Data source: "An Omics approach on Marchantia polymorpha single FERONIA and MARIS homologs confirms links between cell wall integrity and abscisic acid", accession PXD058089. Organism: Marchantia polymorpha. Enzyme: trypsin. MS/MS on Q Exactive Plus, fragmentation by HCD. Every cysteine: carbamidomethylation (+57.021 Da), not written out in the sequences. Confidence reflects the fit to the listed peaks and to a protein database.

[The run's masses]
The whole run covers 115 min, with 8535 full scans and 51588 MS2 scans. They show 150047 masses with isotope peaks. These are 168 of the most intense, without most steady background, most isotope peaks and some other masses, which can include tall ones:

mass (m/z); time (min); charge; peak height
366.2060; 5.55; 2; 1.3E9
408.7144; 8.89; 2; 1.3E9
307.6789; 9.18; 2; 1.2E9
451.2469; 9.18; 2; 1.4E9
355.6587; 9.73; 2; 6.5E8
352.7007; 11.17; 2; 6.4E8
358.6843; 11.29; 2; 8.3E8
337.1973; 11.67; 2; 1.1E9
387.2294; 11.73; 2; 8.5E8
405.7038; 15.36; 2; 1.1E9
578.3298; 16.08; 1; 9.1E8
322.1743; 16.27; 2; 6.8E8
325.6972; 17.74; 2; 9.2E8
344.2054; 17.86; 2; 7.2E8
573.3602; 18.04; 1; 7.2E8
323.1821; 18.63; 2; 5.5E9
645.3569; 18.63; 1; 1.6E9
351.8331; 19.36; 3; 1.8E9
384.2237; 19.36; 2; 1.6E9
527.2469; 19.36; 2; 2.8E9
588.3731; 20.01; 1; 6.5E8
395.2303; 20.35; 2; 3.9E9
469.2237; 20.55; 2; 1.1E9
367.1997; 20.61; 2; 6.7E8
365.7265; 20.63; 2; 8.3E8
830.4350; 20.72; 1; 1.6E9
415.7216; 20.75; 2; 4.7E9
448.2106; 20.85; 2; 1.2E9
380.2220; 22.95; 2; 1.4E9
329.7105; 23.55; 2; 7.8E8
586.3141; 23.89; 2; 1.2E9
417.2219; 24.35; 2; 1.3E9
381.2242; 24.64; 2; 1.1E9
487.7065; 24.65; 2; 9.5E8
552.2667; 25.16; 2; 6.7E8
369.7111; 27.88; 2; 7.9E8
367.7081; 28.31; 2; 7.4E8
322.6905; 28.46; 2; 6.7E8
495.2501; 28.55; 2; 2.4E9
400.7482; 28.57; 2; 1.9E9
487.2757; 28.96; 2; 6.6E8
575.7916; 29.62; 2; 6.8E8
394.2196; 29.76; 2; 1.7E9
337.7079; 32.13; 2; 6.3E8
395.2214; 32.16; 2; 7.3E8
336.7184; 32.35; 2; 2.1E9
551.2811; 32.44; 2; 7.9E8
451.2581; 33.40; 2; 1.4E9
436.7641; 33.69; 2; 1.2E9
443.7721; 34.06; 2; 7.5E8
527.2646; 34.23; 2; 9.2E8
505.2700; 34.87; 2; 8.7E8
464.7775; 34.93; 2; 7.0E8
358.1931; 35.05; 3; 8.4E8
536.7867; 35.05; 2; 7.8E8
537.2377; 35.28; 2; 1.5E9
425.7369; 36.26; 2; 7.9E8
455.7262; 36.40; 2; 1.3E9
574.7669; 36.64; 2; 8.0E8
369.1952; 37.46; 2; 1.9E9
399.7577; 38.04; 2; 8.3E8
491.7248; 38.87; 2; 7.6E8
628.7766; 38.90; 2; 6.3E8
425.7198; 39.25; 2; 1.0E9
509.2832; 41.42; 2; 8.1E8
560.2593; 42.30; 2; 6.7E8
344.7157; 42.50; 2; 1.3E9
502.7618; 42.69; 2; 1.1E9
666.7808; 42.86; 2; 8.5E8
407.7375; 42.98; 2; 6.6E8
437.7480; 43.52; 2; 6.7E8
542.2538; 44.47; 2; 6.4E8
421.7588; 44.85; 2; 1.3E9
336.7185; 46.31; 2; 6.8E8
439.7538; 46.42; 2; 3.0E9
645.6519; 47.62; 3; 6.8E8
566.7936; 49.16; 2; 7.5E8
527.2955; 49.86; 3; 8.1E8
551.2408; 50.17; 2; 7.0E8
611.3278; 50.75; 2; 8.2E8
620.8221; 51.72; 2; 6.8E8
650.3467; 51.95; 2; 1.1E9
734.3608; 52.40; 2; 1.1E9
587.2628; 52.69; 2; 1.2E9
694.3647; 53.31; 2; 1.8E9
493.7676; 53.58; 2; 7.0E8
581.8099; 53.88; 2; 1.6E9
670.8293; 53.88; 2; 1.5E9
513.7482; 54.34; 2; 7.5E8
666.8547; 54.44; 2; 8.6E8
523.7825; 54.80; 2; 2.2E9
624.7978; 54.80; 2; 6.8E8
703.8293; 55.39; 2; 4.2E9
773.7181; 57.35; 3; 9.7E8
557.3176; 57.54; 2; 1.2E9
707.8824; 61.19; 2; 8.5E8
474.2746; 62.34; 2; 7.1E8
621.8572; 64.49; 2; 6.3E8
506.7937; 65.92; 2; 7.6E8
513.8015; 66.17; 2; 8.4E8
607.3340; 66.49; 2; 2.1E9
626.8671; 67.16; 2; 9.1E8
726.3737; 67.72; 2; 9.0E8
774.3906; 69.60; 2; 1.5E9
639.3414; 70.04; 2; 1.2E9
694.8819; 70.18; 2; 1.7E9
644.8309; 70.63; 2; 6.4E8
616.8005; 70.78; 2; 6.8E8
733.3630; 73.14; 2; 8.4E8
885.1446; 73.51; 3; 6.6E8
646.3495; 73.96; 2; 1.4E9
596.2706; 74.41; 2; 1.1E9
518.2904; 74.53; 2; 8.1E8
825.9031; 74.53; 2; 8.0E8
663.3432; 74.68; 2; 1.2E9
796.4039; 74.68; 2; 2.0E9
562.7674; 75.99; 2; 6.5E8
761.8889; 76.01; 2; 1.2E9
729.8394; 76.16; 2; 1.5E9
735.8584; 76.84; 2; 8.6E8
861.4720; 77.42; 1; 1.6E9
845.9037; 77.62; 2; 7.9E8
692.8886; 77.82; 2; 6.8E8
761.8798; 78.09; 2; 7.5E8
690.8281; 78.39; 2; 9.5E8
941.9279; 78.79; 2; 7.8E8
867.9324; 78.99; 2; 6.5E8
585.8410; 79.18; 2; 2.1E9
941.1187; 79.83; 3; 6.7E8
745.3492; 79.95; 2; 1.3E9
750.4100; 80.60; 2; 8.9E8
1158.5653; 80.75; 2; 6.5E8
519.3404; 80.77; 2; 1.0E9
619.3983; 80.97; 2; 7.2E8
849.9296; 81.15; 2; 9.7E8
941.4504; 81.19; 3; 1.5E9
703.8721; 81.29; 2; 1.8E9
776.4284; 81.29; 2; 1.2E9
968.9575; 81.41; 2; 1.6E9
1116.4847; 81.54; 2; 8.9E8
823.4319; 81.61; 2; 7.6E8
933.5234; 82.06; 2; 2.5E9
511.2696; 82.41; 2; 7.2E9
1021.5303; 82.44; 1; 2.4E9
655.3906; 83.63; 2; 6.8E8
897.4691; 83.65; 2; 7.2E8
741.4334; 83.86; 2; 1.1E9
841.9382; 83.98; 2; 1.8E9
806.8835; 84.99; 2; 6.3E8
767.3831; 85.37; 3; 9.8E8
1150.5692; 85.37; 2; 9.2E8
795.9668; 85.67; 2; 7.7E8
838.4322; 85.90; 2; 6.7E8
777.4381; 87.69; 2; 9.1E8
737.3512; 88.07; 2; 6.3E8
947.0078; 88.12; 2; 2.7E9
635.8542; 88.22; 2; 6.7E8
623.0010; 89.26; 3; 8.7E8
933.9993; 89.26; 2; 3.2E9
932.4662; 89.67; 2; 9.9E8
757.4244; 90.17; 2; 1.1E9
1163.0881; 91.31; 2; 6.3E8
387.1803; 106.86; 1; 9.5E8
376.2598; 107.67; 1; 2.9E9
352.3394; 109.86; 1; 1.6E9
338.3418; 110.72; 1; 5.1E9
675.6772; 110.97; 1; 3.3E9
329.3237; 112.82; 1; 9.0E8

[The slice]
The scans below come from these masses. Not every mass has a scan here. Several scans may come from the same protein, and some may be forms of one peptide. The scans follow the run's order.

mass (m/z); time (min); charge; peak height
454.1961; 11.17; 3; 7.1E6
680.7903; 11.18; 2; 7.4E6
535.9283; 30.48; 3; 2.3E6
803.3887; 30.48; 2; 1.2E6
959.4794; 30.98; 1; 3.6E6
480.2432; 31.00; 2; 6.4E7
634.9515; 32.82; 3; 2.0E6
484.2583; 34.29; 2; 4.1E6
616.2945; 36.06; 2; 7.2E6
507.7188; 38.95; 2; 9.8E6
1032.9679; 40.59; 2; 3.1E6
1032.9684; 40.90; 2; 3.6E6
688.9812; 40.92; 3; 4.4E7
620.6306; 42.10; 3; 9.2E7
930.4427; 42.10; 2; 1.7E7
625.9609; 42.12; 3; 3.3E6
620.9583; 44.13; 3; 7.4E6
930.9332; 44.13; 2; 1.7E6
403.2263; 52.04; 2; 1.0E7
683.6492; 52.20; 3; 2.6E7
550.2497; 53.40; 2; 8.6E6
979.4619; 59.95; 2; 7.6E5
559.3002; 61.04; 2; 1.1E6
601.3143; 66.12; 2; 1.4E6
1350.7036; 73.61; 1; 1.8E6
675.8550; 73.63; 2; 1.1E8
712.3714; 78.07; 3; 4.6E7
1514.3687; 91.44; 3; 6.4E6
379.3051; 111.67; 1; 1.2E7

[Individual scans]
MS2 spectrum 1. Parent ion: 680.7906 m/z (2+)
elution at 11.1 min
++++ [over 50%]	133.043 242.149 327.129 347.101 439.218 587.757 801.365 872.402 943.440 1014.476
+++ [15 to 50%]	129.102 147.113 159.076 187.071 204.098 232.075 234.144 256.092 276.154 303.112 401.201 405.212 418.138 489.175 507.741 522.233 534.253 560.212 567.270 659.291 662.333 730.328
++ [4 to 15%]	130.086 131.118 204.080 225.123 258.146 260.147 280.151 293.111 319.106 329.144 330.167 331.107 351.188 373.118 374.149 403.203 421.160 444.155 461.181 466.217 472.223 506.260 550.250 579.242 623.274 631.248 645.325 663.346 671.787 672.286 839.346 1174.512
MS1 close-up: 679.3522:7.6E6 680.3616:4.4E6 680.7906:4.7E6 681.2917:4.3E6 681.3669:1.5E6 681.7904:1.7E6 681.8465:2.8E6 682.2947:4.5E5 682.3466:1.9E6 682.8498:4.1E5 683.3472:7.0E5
Matched peaks:
m/z 147.113: y1
m/z 234.144: y2
m/z 522.233: y4
m/z 659.291: y5
m/z 730.328: y6
m/z 801.365: y7
m/z 872.402: y8
m/z 943.440: y9
m/z 472.223: y9^2
m/z 1014.476: y10
m/z 507.741: y10^2
m/z 1174.512: y11
m/z 587.757: y11^2
m/z 623.274: y12^2
m/z 187.071: b2
m/z 347.101: b3
m/z 418.138: b4
m/z 489.175: b5
m/z 560.212: b6
m/z 631.248: b7
m/z 839.346: b9
m/z 129.102: y1-18
m/z 130.086: y1-17
m/z 579.242: y11-17^2
m/z 159.076: a2
m/z 319.106: a3
m/z 461.181: a5
m/z 671.787: precursor-18^2
m/z 204.080: int(AC-28)
m/z 232.075: int(AC)
m/z 303.112: int(ACA)
m/z 374.149: int(ACAA)
m/z 133.043: immonium C(cam)
m/z 672.286: precursor-18^2 M+1
Candidates:
1. DACAAAAAHCQSK (prob. 0.99)
Protein: NADP-dependent oxidoreductase domain-containing protein (AXG93_1200s1250, A0A176WKV5)

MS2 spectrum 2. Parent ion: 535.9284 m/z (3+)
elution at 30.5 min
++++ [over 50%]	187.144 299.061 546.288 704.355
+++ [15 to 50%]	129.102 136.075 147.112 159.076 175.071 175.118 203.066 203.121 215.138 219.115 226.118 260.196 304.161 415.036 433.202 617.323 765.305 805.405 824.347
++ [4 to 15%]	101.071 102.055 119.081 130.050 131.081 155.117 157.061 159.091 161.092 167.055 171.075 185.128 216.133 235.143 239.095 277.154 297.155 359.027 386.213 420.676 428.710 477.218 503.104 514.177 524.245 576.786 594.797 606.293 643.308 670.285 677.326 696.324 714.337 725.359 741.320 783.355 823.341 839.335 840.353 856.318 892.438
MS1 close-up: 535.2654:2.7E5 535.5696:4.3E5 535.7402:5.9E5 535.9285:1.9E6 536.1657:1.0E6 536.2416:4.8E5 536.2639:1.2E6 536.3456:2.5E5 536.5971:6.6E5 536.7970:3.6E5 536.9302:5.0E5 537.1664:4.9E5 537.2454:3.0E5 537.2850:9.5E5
Matched peaks:
m/z 175.118: y1
m/z 304.161: y2
m/z 433.202: y3
m/z 546.288: y4
m/z 617.323: y5
m/z 704.355: y6
m/z 805.405: y7
m/z 892.438: y8
m/z 594.797: y11^2
m/z 203.066: b2
m/z 643.308: b6
m/z 714.337: b7
m/z 696.324: b7-18
m/z 783.355: b8-18
m/z 175.071: a2
m/z 297.155: int(PQA)
m/z 101.071: immonium Q
m/z 102.055: immonium E
Candidates:
1. DSSKPQASTSALEER (prob. 0.99)
Protein: SART-1 family protein DOT2 (AXG93_4776s1070, A0A176VUA6)

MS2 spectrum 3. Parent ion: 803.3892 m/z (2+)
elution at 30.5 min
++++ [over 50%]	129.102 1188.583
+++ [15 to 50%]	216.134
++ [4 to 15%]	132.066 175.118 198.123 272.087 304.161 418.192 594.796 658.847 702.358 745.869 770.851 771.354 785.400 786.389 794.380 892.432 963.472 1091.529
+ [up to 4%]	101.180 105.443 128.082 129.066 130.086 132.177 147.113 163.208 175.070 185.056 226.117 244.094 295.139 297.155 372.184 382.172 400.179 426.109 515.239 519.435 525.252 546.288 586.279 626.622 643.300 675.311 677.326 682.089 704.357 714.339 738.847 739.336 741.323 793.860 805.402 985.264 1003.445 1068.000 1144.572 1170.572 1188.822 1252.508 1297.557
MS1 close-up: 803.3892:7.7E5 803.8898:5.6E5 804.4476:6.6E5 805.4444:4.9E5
The same neutral mass as scan 2, at another charge and at about the same time. The peaks in common include scan 2's b7, y1, y2, y4, y6, y7, y8 and y11^2.
Matched peaks:
m/z 175.118: y1
m/z 304.161: y2
m/z 546.288: y4
m/z 704.357: y6
m/z 805.402: y7
m/z 892.432: y8
m/z 963.472: y9
m/z 1091.529: y10
m/z 1188.583: y11
m/z 594.796: y11^2
m/z 658.847: y12^2
m/z 702.358: y13^2
m/z 745.869: y14^2
m/z 418.192: b4
m/z 515.239: b5
m/z 643.300: b6
m/z 714.339: b7
m/z 1170.572: y11-18
m/z 586.279: y11-17^2
m/z 185.056: b2-18
m/z 272.087: b3-18
m/z 400.179: b4-18
m/z 175.070: a2
m/z 794.380: precursor-18^2
m/z 198.123: int(PQ-28)
m/z 216.134: int(SK)
m/z 226.117: int(PQ)
m/z 297.155: int(PQA)
Candidates:
1. DSSKPQASTSALEER (prob. 0.99)
Protein: SART-1 family protein DOT2 (AXG93_4776s1070, A0A176VUA6)

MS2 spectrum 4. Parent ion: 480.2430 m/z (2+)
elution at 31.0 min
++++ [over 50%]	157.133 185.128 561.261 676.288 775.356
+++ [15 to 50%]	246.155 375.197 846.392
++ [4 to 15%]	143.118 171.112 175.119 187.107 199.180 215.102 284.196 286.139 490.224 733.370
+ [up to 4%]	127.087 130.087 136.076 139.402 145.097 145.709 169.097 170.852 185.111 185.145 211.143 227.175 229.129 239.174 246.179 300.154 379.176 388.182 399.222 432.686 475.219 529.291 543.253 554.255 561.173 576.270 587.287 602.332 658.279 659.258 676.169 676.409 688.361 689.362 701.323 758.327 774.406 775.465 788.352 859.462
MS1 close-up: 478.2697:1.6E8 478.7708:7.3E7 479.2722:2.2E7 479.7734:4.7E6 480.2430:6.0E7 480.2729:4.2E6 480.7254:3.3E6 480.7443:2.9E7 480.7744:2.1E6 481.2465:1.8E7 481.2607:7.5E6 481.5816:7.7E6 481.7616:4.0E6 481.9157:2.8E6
Matched peaks:
m/z 175.119: y1
m/z 246.155: y2
m/z 375.197: y3
m/z 490.224: y4
m/z 561.261: y5
m/z 676.288: y6
m/z 775.356: y7
m/z 388.182: y7^2
m/z 846.392: y8
m/z 185.128: b2
m/z 284.196: b3
m/z 399.222: b4
m/z 229.129: y2-17
m/z 543.253: y5-18
m/z 658.279: y6-18
m/z 659.258: y6-17
m/z 758.327: y7-17
m/z 379.176: y7-18^2
m/z 157.133: a2
m/z 143.118: int(AV-28)
m/z 171.112: int(AV)
m/z 187.107: int(VD-28)
m/z 215.102: int(VD)
m/z 286.139: int(AVD)
Candidates:
1. LAVDADEAR (prob. 0.99)
Protein: Importin subunit alpha (AXG93_154s1720, A0A176VIB3)

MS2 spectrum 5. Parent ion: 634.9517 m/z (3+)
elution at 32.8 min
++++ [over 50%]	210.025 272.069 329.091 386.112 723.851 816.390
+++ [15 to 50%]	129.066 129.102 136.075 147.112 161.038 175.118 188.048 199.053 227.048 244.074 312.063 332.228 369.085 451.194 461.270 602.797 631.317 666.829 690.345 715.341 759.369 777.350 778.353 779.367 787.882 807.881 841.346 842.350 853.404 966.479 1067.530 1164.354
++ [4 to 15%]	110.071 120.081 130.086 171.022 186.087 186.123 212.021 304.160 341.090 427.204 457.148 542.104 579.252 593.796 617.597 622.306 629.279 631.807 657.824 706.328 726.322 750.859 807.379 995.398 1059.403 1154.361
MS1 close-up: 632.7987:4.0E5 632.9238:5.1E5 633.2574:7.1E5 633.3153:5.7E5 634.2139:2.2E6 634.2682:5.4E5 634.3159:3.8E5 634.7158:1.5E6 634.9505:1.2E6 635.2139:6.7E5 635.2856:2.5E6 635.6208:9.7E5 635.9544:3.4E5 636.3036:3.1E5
Matched peaks: no assignments
Candidates: no peptide assigned

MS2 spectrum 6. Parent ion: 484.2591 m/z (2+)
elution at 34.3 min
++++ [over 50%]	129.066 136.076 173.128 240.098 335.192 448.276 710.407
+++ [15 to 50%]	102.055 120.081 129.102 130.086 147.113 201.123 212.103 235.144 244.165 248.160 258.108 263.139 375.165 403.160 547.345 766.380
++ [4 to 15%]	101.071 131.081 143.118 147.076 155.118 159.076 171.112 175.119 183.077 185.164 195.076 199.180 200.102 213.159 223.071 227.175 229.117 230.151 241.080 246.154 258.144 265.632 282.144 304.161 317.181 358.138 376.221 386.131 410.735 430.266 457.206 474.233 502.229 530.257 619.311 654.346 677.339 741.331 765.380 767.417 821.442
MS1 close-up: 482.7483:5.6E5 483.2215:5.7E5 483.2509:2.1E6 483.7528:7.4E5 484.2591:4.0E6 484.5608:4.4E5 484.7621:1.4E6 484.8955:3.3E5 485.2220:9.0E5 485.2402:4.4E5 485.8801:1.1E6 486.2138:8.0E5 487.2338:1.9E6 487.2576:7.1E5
Matched peaks:
m/z 147.113: y1
m/z 248.160: y2
m/z 335.192: y3
m/z 448.276: y4
m/z 547.345: y5
m/z 710.407: y6
m/z 258.108: b2
m/z 129.102: y1-18
m/z 130.086: y1-17
m/z 230.151: y2-18
m/z 317.181: y3-18
m/z 430.266: y4-18
m/z 821.442: y7-17
m/z 410.735: y7-18^2
m/z 240.098: b2-18
m/z 241.080: b2-17
m/z 403.160: b3-18
m/z 502.229: b4-18
m/z 102.055: a1
m/z 173.128: int(LS-28)
m/z 185.164: int(VL-28)
m/z 201.123: int(LS)
m/z 213.159: int(VL)
m/z 235.144: int(YV-28)
m/z 263.139: int(YV)
m/z 376.221: int(YVL)
m/z 101.071: immonium Q
m/z 136.076: immonium Y
Candidates:
1. EQYVLSTK (prob. 0.99)
Protein: NADP-dependent oxidoreductase domain-containing protein (AXG93_1200s1250, A0A176WKV5)

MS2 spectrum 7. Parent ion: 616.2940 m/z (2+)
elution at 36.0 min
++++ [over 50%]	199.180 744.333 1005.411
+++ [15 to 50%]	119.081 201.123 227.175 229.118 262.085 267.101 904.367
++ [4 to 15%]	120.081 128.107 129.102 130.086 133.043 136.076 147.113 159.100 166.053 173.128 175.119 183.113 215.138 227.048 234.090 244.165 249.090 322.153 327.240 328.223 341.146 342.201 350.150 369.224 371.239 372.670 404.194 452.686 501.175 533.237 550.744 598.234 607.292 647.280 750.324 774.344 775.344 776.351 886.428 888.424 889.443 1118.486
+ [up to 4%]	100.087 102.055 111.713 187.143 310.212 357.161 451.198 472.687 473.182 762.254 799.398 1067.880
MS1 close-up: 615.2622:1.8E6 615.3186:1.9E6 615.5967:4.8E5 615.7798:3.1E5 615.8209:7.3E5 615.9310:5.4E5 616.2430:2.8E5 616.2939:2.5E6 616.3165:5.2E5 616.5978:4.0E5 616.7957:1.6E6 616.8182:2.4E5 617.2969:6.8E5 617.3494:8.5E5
Matched peaks:
m/z 147.113: y1
m/z 244.165: y2
m/z 404.194: y3
m/z 533.237: y4
m/z 647.280: y5
m/z 744.333: y6
m/z 372.670: y6^2
m/z 904.367: y7
m/z 452.686: y7^2
m/z 1005.411: y8
m/z 1118.486: y9
m/z 227.175: b2
m/z 328.223: b3
m/z 129.102: y1-18
m/z 130.086: y1-17
m/z 550.744: y9-18^2
m/z 310.212: b3-18
m/z 199.180: a2
m/z 607.292: precursor-18^2
m/z 187.143: int(LT-28)
m/z 215.138: int(LT)
m/z 234.090: int(TC-28)
m/z 262.085: int(TC)
m/z 341.146: int(PNE)
m/z 473.182: int(TCPN)
m/z 501.175: int(CPNE)
m/z 102.055: immonium E
m/z 133.043: immonium C(cam)
Candidates:
1. LLTCPNECPK (prob. 0.99)
Protein: Late embryogenesis abundant protein LEA-2 subgroup domain-containing protein (AXG93_4773s1510, A0A176WJ65)

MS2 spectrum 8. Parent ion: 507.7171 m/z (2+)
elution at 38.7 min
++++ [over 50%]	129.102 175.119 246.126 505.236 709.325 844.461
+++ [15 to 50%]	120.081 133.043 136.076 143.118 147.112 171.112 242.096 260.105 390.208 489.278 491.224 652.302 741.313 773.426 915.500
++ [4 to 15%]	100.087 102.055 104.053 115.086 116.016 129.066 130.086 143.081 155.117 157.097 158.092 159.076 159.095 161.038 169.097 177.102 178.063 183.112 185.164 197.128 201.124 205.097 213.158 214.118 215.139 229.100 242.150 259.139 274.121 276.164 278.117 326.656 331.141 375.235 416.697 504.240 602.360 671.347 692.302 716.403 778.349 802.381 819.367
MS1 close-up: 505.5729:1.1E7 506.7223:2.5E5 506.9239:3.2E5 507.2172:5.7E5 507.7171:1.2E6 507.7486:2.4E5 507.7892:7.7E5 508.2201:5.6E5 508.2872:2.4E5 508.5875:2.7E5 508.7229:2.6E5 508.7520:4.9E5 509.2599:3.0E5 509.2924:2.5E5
Matched peaks: no assignments
Candidates: not identified

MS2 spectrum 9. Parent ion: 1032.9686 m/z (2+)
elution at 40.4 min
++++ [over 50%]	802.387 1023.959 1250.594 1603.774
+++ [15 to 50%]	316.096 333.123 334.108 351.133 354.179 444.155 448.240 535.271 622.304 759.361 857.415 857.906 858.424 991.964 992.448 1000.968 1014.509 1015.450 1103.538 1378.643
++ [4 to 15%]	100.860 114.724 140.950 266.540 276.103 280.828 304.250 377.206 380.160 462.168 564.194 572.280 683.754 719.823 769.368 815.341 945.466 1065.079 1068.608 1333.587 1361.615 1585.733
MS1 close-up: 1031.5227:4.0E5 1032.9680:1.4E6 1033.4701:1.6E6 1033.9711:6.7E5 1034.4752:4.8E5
Matched peaks:
m/z 377.206: y3
m/z 448.240: y4
m/z 535.271: y5
m/z 622.304: y6
m/z 759.361: y7
m/z 858.424: y8
m/z 945.466: y9
m/z 1103.538: y11
m/z 1250.594: y12
m/z 1378.643: y13
m/z 1603.774: y15
m/z 802.387: y15^2
m/z 334.108: b3
m/z 462.168: b4
m/z 815.341: b7
m/z 1361.615: y13-17
m/z 1585.733: y15-18
m/z 857.415: y16-18^2
m/z 857.906: y16-17^2
m/z 316.096: b3-18
m/z 444.155: b4-18
m/z 1015.450: b9-18
m/z 1000.968: precursor-64^2
m/z 1023.959: precursor-18^2
m/z 276.103: int(M[Oxidation]Q)
m/z 333.123: int(GM[Oxidation]Q)
m/z 354.179: int(QPQ)
m/z 572.280: int(PQQFA)
Candidates:
1. EGM[Oxidation]QPQQFASSVHSSATEK (prob. 0.99)
Protein: Importin subunit alpha (AXG93_154s1720, A0A176VIB3)

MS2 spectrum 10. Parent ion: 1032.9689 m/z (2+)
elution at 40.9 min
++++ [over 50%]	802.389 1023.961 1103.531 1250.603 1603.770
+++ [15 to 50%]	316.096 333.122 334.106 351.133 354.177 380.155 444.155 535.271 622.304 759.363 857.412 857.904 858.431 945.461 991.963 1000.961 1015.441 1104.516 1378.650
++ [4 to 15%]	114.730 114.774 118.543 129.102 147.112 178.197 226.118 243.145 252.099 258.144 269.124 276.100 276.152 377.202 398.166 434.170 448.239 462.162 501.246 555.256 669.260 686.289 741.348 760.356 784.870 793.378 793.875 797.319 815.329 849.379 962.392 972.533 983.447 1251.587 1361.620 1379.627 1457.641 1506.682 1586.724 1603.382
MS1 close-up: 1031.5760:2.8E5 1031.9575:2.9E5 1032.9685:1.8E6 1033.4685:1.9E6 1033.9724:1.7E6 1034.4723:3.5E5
The same precursor as scan 9. Shared peaks include that scan's y7, y8, y9, y11, y12, y13, y15 and y15^2.
Matched peaks:
m/z 147.112: y1
m/z 276.152: y2
m/z 377.202: y3
m/z 448.239: y4
m/z 535.271: y5
m/z 622.304: y6
m/z 759.363: y7
m/z 858.431: y8
m/z 945.461: y9
m/z 1103.531: y11
m/z 1250.603: y12
m/z 1378.650: y13
m/z 1603.770: y15
m/z 802.389: y15^2
m/z 334.106: b3
m/z 462.162: b4
m/z 815.329: b7
m/z 962.392: b8
m/z 129.102: y1-18
m/z 258.144: y2-18
m/z 741.348: y7-18
m/z 1361.620: y13-17
m/z 1586.724: y15-17
m/z 793.378: y15-18^2
m/z 793.875: y15-17^2
m/z 857.412: y16-18^2
m/z 857.904: y16-17^2
m/z 316.096: b3-18
m/z 398.166: b4-64
m/z 444.155: b4-18
m/z 669.260: b6-18
m/z 797.319: b7-18
m/z 1379.627: b13-64
m/z 434.170: a4
m/z 1000.961: precursor-64^2
m/z 1023.961: precursor-18^2
m/z 226.118: int(QP)
m/z 276.100: int(M[Oxidation]Q)
m/z 333.122: int(GM[Oxidation]Q)
m/z 354.177: int(QPQ)
m/z 501.246: int(PQQF)
Candidates:
1. EGM[Oxidation]QPQQFASSVHSSATEK (prob. 0.99)
Protein: Importin subunit alpha (AXG93_154s1720, A0A176VIB3)

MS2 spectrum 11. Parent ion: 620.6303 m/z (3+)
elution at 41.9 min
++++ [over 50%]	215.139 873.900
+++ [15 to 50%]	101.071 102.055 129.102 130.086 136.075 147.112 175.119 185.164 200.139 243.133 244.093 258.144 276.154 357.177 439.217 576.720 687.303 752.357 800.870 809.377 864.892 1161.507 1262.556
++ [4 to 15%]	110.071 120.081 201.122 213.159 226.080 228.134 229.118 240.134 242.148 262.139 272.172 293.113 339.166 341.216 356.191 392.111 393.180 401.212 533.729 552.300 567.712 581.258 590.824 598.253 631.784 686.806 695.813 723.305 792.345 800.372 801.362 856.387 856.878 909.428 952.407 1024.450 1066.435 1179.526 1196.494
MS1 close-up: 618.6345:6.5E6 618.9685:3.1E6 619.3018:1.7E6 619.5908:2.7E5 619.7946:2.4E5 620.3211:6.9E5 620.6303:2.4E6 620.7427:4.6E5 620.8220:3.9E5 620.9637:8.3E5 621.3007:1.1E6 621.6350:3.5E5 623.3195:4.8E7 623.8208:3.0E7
Matched peaks:
m/z 147.112: y1
m/z 276.154: y2
m/z 439.217: y3
m/z 552.300: y4
m/z 909.428: y7
m/z 1024.450: y8
m/z 1161.507: y9
m/z 581.258: y9^2
m/z 1262.556: y10
m/z 631.784: y10^2
m/z 695.813: y11^2
m/z 752.357: y12^2
m/z 809.377: y13^2
m/z 873.900: y14^2
m/z 243.133: b2
m/z 357.177: b3
m/z 1179.526: b10
m/z 129.102: y1-18
m/z 130.086: y1-17
m/z 258.144: y2-18
m/z 686.806: y11-18^2
m/z 687.303: y11-17^2
m/z 800.372: y13-18^2
m/z 800.870: y13-17^2
m/z 864.892: y14-18^2
m/z 339.166: b3-18
m/z 215.139: a2
m/z 200.139: int(NL-28)
m/z 226.080: int(EN-18)
m/z 228.134: int(NL)
m/z 242.148: int(LQ)
m/z 244.093: int(EN)
m/z 293.113: int(YE)
m/z 356.191: int(NLQ)
m/z 101.071: immonium Q
m/z 102.055: immonium E
m/z 110.071: immonium H
m/z 136.075: immonium Y
Candidates:
1. IENLQTHDNNEIYEK (prob. 0.99)
Protein: Importin subunit alpha (AXG93_154s1720, A0A176VIB3)

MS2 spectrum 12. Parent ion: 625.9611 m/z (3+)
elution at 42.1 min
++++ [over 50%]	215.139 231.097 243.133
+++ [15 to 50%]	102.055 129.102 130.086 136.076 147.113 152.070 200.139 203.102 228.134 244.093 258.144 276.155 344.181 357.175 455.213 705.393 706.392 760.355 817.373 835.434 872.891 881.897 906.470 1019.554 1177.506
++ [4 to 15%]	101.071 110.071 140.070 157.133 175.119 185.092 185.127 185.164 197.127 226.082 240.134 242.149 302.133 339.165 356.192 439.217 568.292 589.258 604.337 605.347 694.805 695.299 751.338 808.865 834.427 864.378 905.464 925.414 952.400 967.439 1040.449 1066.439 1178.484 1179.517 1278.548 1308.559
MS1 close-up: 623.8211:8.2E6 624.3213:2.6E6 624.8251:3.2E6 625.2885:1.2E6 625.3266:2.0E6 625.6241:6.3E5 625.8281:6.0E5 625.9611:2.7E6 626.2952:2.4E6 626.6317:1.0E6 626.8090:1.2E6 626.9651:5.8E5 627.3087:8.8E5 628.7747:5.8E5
Matched peaks: no assignments
Candidates: not identified

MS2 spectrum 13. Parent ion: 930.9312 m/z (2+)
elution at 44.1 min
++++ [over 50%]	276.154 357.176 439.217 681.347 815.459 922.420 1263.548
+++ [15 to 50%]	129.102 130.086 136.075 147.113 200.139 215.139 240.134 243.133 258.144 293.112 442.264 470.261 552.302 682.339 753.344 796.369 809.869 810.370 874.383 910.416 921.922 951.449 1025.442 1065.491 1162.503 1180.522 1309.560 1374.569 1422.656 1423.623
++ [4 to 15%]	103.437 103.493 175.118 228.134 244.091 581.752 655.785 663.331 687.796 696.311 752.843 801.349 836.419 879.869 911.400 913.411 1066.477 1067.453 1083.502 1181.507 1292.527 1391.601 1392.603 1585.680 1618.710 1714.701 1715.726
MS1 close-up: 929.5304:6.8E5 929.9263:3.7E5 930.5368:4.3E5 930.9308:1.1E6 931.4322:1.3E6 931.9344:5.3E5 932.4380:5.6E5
Compared with scan 11, this peptide measures about 0.98 Da heavier. The peaks in common include scan 11's b2, b3, y1, y2, y3 and y4. Shifted by that mass, divided by the ion's charge: that scan's b10 to 1180.522, y7 to 910.416, y8 to 1025.442, y9 to 1162.503, y9^2 to 581.752.
Matched peaks:
m/z 147.113: y1
m/z 276.154: y2
m/z 439.217: y3
m/z 552.302: y4
m/z 681.347: y5
m/z 796.369: y6
m/z 910.416: y7
m/z 1025.442: y8
m/z 1162.503: y9
m/z 581.752: y9^2
m/z 1263.548: y10
m/z 1391.601: y11
m/z 696.311: y11^2
m/z 752.843: y12^2
m/z 1618.710: y13
m/z 809.869: y13^2
m/z 874.383: y14^2
m/z 243.133: b2
m/z 357.176: b3
m/z 470.261: b4
m/z 836.419: b7
m/z 951.449: b8
m/z 1065.491: b9
m/z 1180.522: b10
m/z 1309.560: b11
m/z 1422.656: b12
m/z 129.102: y1-18
m/z 130.086: y1-17
m/z 258.144: y2-18
m/z 663.331: y5-18
m/z 1374.569: y11-17
m/z 687.796: y11-17^2
m/z 801.349: y13-17^2
m/z 682.339: b6-17
m/z 1292.527: b11-17
m/z 215.139: a2
m/z 442.264: a4
m/z 921.922: precursor-18^2
m/z 922.420: precursor-17^2
m/z 200.139: int(NL-28)
m/z 228.134: int(NL)
m/z 244.091: int(EN)
m/z 293.112: int(YE)
m/z 136.075: immonium Y
m/z 753.344: y12^2 M+1
m/z 810.370: y13^2 M+1
m/z 1392.603: y11 M+1
Candidates:
1. IENLQTHDNN[Deamidated]EIYEK (prob. 0.99)
Protein: Importin subunit alpha (AXG93_154s1720, A0A176VIB3)

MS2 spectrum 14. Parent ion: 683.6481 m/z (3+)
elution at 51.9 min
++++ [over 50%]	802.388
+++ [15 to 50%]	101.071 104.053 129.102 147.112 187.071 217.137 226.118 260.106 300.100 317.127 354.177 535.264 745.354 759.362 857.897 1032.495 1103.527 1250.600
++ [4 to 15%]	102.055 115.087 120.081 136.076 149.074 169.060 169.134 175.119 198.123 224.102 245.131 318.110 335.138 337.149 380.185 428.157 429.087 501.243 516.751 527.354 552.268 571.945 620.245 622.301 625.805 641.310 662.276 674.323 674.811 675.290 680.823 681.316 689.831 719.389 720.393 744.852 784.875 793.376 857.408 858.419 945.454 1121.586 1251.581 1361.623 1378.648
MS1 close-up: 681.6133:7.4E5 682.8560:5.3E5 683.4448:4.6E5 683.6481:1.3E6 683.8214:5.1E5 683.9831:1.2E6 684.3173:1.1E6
Against scan 9, this peptide measures about 16.00 Da lighter. Shared peaks include scan 9's y6, y7, y8, y9, y11, y12, y13 and y15^2. Shifted by that mass: that scan's b3 to 318.110.
Matched peaks:
m/z 147.112: y1
m/z 535.264: y5
m/z 622.301: y6
m/z 759.362: y7
m/z 380.185: y7^2
m/z 858.419: y8
m/z 945.454: y9
m/z 1032.495: y10
m/z 516.751: y10^2
m/z 1103.527: y11
m/z 552.268: y11^2
m/z 1250.600: y12
m/z 625.805: y12^2
m/z 1378.648: y13
m/z 689.831: y13^2
m/z 802.388: y15^2
m/z 187.071: b2
m/z 318.110: b3
m/z 129.102: y1-18
m/z 1361.623: y13-17
m/z 680.823: y13-18^2
m/z 681.316: y13-17^2
m/z 744.852: y14-18^2
m/z 745.354: y14-17^2
m/z 793.376: y15-18^2
m/z 857.408: y16-18^2
m/z 857.897: y16-17^2
m/z 169.060: b2-18
m/z 300.100: b3-18
m/z 428.157: b4-18
m/z 102.055: a1
m/z 198.123: int(QP-28)
m/z 226.118: int(QP)
m/z 260.106: int(MQ)
m/z 317.127: int(GMQ)
m/z 354.177: int(QPQ)
m/z 501.243: int(PQQF)
m/z 101.071: immonium Q
m/z 104.053: immonium M
m/z 120.081: immonium F
Candidates:
1. EGMQPQQFASSVHSSATEK (prob. 0.99)
Protein: Importin subunit alpha (AXG93_154s1720, A0A176VIB3)

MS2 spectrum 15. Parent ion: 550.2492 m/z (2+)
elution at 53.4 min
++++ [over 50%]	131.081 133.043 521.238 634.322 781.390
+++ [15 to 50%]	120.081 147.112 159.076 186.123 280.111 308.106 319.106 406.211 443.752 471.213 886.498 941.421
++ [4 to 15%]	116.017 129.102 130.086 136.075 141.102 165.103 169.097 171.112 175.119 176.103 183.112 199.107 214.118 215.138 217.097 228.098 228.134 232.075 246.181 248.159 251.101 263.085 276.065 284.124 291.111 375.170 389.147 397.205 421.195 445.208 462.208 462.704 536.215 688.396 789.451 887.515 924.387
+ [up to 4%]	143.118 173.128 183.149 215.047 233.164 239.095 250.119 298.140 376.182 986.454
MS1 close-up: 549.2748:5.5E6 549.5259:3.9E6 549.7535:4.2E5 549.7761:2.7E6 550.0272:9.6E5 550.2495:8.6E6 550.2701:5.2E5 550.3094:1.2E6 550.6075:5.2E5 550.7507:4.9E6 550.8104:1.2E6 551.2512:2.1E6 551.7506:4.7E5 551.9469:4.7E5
Matched peaks:
m/z 147.112: y1
m/z 246.181: y2
m/z 406.211: y3
m/z 521.238: y4
m/z 634.322: y5
m/z 781.390: y6
m/z 941.421: y7
m/z 471.213: y7^2
m/z 159.076: b2
m/z 319.106: b3
m/z 129.102: y1-18
m/z 130.086: y1-17
m/z 924.387: y7-17
m/z 462.208: y7-18^2
m/z 462.704: y7-17^2
m/z 131.081: a2
m/z 291.111: a3
m/z 232.075: int(AC)
m/z 276.065: int(DC)
m/z 280.111: int(CF-28)
m/z 308.106: int(CF)
m/z 389.147: int(IDC)
m/z 536.215: int(CFID)
m/z 120.081: immonium F
m/z 133.043: immonium C(cam)
Candidates:
1. SACFIDCVK (prob. 0.99)
Protein: Late embryogenesis abundant protein LEA-2 subgroup domain-containing protein (AXG93_4773s1510, A0A176WJ65)

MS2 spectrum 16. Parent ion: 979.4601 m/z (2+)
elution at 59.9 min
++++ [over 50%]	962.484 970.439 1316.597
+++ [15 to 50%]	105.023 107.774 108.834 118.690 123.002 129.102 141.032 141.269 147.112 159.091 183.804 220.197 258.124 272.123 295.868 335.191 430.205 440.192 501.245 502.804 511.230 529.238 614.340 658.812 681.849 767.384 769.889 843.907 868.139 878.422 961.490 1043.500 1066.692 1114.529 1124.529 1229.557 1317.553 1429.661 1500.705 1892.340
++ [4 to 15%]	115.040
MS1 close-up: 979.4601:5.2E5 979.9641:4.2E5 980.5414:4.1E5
Matched peaks:
m/z 147.112: y1
m/z 1043.500: y10
m/z 1114.529: y11
m/z 1229.557: y12
m/z 1316.597: y13
m/z 658.812: y13^2
m/z 1429.661: y14
m/z 1500.705: y15
m/z 843.907: y16^2
m/z 272.123: b3
m/z 529.238: b5
m/z 129.102: y1-18
m/z 440.192: b4-18
m/z 511.230: b5-18
m/z 501.245: a5
m/z 970.439: precursor-18^2
m/z 159.091: immonium W
Candidates:
1. EAAWAISN[Deamidated]ATSGGTHDQIK (prob. 0.90)
Protein: Importin subunit alpha (AXG93_154s1720, A0A176VIB3)

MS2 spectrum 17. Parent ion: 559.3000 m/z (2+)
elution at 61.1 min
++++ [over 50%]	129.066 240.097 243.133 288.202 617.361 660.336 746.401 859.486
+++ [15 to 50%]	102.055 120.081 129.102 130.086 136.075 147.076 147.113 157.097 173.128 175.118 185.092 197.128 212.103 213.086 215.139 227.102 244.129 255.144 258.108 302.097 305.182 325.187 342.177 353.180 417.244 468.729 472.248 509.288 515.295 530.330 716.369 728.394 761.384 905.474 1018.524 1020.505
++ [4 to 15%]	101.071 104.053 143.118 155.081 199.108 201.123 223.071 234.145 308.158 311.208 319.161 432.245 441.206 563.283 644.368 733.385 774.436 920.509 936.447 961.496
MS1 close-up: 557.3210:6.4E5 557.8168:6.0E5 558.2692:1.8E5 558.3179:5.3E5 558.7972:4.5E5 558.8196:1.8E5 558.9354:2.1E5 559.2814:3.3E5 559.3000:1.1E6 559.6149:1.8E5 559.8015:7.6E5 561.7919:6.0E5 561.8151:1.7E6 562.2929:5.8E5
Matched peaks:
m/z 147.113: y1
m/z 319.161: y3
m/z 432.245: y4
m/z 563.283: y5
m/z 660.336: y6
m/z 761.384: y7
m/z 961.496: y9
m/z 1018.524: y10
m/z 157.097: b2
m/z 244.129: b3
m/z 130.086: y1-17
m/z 472.248: y9-18^2
m/z 129.102: a2
m/z 104.053: immonium M
Candidates:
1. VGSLTPMLGDK (prob. 0.99)
Protein: SART-1 family protein DOT2 (AXG93_4776s1070, A0A176VUA6)

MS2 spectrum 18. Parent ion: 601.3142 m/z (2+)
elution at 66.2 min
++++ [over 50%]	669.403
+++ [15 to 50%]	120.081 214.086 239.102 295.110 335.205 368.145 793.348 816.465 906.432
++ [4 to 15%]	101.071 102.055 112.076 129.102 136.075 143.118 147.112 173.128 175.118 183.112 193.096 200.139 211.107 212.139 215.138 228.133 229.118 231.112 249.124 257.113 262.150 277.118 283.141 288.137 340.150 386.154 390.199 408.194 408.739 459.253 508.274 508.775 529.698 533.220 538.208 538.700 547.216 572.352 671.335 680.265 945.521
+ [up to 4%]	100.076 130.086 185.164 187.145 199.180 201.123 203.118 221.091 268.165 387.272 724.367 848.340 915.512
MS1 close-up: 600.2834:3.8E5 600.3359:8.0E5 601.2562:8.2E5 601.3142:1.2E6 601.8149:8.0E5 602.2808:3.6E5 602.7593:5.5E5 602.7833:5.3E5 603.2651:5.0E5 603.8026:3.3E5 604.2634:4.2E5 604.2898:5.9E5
Matched peaks: no assignments
Candidates: no reliable match

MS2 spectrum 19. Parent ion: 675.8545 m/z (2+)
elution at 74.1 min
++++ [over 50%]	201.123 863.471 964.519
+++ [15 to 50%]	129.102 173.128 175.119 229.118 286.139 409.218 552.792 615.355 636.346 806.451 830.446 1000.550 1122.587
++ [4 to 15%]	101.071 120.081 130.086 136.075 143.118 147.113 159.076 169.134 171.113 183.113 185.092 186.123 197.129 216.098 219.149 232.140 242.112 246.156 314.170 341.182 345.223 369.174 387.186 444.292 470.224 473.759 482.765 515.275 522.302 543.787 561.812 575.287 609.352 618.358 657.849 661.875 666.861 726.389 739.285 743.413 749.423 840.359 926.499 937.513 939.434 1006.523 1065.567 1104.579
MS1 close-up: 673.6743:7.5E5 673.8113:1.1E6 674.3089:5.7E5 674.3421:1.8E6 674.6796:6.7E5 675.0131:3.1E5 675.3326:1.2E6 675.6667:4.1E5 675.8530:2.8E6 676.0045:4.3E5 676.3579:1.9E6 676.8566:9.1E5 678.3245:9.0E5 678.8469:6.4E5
Matched peaks:
m/z 175.119: y1
m/z 246.156: y2
m/z 409.218: y3
m/z 522.302: y4
m/z 636.346: y5
m/z 749.423: y6
m/z 806.451: y7
m/z 863.471: y8
m/z 964.519: y9
m/z 482.765: y9^2
m/z 1065.567: y10
m/z 1122.587: y11
m/z 229.118: b2
m/z 286.139: b3
m/z 387.186: b4
m/z 473.759: y9-18^2
m/z 1104.579: y11-18
m/z 552.792: y11-18^2
m/z 369.174: b4-18
m/z 470.224: b5-18
m/z 201.123: a2
m/z 143.118: int(LG-28)
m/z 159.076: int(GT)
m/z 171.113: int(LG)
m/z 216.098: int(TGG)
m/z 136.075: immonium Y
Candidates:
1. DLGTTGGINLYAR (prob. 0.99)
Protein: Importin subunit alpha (AXG93_154s1720, A0A176VIB3)

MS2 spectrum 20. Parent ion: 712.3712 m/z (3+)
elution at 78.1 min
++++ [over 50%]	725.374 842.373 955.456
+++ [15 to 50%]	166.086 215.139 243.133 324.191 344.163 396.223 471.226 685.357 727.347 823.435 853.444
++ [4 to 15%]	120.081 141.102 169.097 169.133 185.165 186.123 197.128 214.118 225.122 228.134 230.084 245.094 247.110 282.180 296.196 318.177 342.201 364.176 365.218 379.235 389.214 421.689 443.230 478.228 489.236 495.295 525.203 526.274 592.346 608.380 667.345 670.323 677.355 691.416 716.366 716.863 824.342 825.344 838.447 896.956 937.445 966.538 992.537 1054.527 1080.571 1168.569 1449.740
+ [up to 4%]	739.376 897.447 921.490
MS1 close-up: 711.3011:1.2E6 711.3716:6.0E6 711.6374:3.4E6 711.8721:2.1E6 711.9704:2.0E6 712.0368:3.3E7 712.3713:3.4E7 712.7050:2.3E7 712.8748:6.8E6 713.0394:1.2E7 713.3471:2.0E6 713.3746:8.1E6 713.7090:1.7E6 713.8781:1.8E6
Matched peaks: no assignments
Candidates: none found

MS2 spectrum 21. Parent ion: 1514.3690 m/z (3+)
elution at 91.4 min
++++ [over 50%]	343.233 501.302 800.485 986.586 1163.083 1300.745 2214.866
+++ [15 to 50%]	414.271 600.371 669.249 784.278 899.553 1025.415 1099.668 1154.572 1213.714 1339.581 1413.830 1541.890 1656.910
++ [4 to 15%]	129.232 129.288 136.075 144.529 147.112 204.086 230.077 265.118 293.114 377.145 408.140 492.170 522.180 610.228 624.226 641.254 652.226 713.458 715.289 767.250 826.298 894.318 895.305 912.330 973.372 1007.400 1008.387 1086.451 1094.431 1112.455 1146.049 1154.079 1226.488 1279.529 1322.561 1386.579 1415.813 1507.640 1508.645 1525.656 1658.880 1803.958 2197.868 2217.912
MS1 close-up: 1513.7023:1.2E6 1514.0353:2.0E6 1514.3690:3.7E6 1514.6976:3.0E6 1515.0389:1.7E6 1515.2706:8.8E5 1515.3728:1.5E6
Matched peaks: no assignments
Candidates: unidentified

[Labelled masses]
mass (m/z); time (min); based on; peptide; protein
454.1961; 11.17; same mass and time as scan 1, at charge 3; DACAAAAAHCQSK; NADP-dependent oxidoreductase domain-containing protein (A0A176WKV5)
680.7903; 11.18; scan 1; DACAAAAAHCQSK; NADP-dependent oxidoreductase domain-containing protein (A0A176WKV5)
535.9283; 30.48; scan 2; DSSKPQASTSALEER; SART-1 family protein DOT2 (A0A176VUA6)
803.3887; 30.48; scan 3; DSSKPQASTSALEER; SART-1 family protein DOT2 (A0A176VUA6)
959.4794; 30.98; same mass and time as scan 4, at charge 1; LAVDADEAR; Importin subunit alpha (A0A176VIB3)
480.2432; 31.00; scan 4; LAVDADEAR; Importin subunit alpha (A0A176VIB3)
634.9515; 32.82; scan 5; unlabelled; -
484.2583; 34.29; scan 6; EQYVLSTK; NADP-dependent oxidoreductase domain-containing protein (A0A176WKV5)
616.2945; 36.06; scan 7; LLTCPNECPK; Late embryogenesis abundant protein LEA-2 subgroup domain-containing protein (A0A176WJ65)
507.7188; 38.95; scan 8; unlabelled; -
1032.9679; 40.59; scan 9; EGM[Oxidation]QPQQFASSVHSSATEK; Importin subunit alpha (A0A176VIB3)
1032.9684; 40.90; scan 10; EGM[Oxidation]QPQQFASSVHSSATEK; Importin subunit alpha (A0A176VIB3)
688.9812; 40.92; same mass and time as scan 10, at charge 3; EGM[Oxidation]QPQQFASSVHSSATEK; Importin subunit alpha (A0A176VIB3)
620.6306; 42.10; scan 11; IENLQTHDNNEIYEK; Importin subunit alpha (A0A176VIB3)
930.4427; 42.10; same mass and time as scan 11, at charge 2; IENLQTHDNNEIYEK; Importin subunit alpha (A0A176VIB3)
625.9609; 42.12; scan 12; unlabelled; -
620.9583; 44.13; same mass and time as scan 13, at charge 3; IENLQTHDNN[Deamidated]EIYEK; Importin subunit alpha (A0A176VIB3)
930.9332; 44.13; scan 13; IENLQTHDNN[Deamidated]EIYEK; Importin subunit alpha (A0A176VIB3)
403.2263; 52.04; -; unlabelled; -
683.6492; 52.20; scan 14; EGMQPQQFASSVHSSATEK; Importin subunit alpha (A0A176VIB3)
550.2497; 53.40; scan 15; SACFIDCVK; Late embryogenesis abundant protein LEA-2 subgroup domain-containing protein (A0A176WJ65)
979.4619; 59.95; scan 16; EAAWAISN[Deamidated]ATSGGTHDQIK; Importin subunit alpha (A0A176VIB3)
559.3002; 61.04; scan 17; VGSLTPMLGDK; SART-1 family protein DOT2 (A0A176VUA6)
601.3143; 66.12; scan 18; unlabelled; -
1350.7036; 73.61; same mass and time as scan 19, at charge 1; DLGTTGGINLYAR; Importin subunit alpha (A0A176VIB3)
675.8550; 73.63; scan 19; DLGTTGGINLYAR; Importin subunit alpha (A0A176VIB3)
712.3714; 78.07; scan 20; unlabelled; -
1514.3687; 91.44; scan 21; unlabelled; -
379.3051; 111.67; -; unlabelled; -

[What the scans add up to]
- Scans 1 and 6: 2 peptides of NADP-dependent oxidoreductase domain-containing protein (AXG93_1200s1250, A0A176WKV5). These scans cover residues 81-88 and 235-247 of its 320 residues.
- Scans 2, 3 and 17: 2 peptides of SART-1 family protein DOT2 (AXG93_4776s1070, A0A176VUA6). These scans cover residues 279-293 and 922-932 of its 962 residues.
- Scans 4, 9, 10, 11, 13, 14, 16 and 19: 5 peptides of Importin subunit alpha (AXG93_154s1720, A0A176VIB3). These scans cover residues 18-26, 51-69, 388-406, 448-460 and 471-485 of its 531 residues.
- Scans 7 and 15: 2 peptides of Late embryogenesis abundant protein LEA-2 subgroup domain-containing protein (AXG93_4773s1510, A0A176WJ65). These scans cover residues 62-71 and 80-88 of its 354 residues.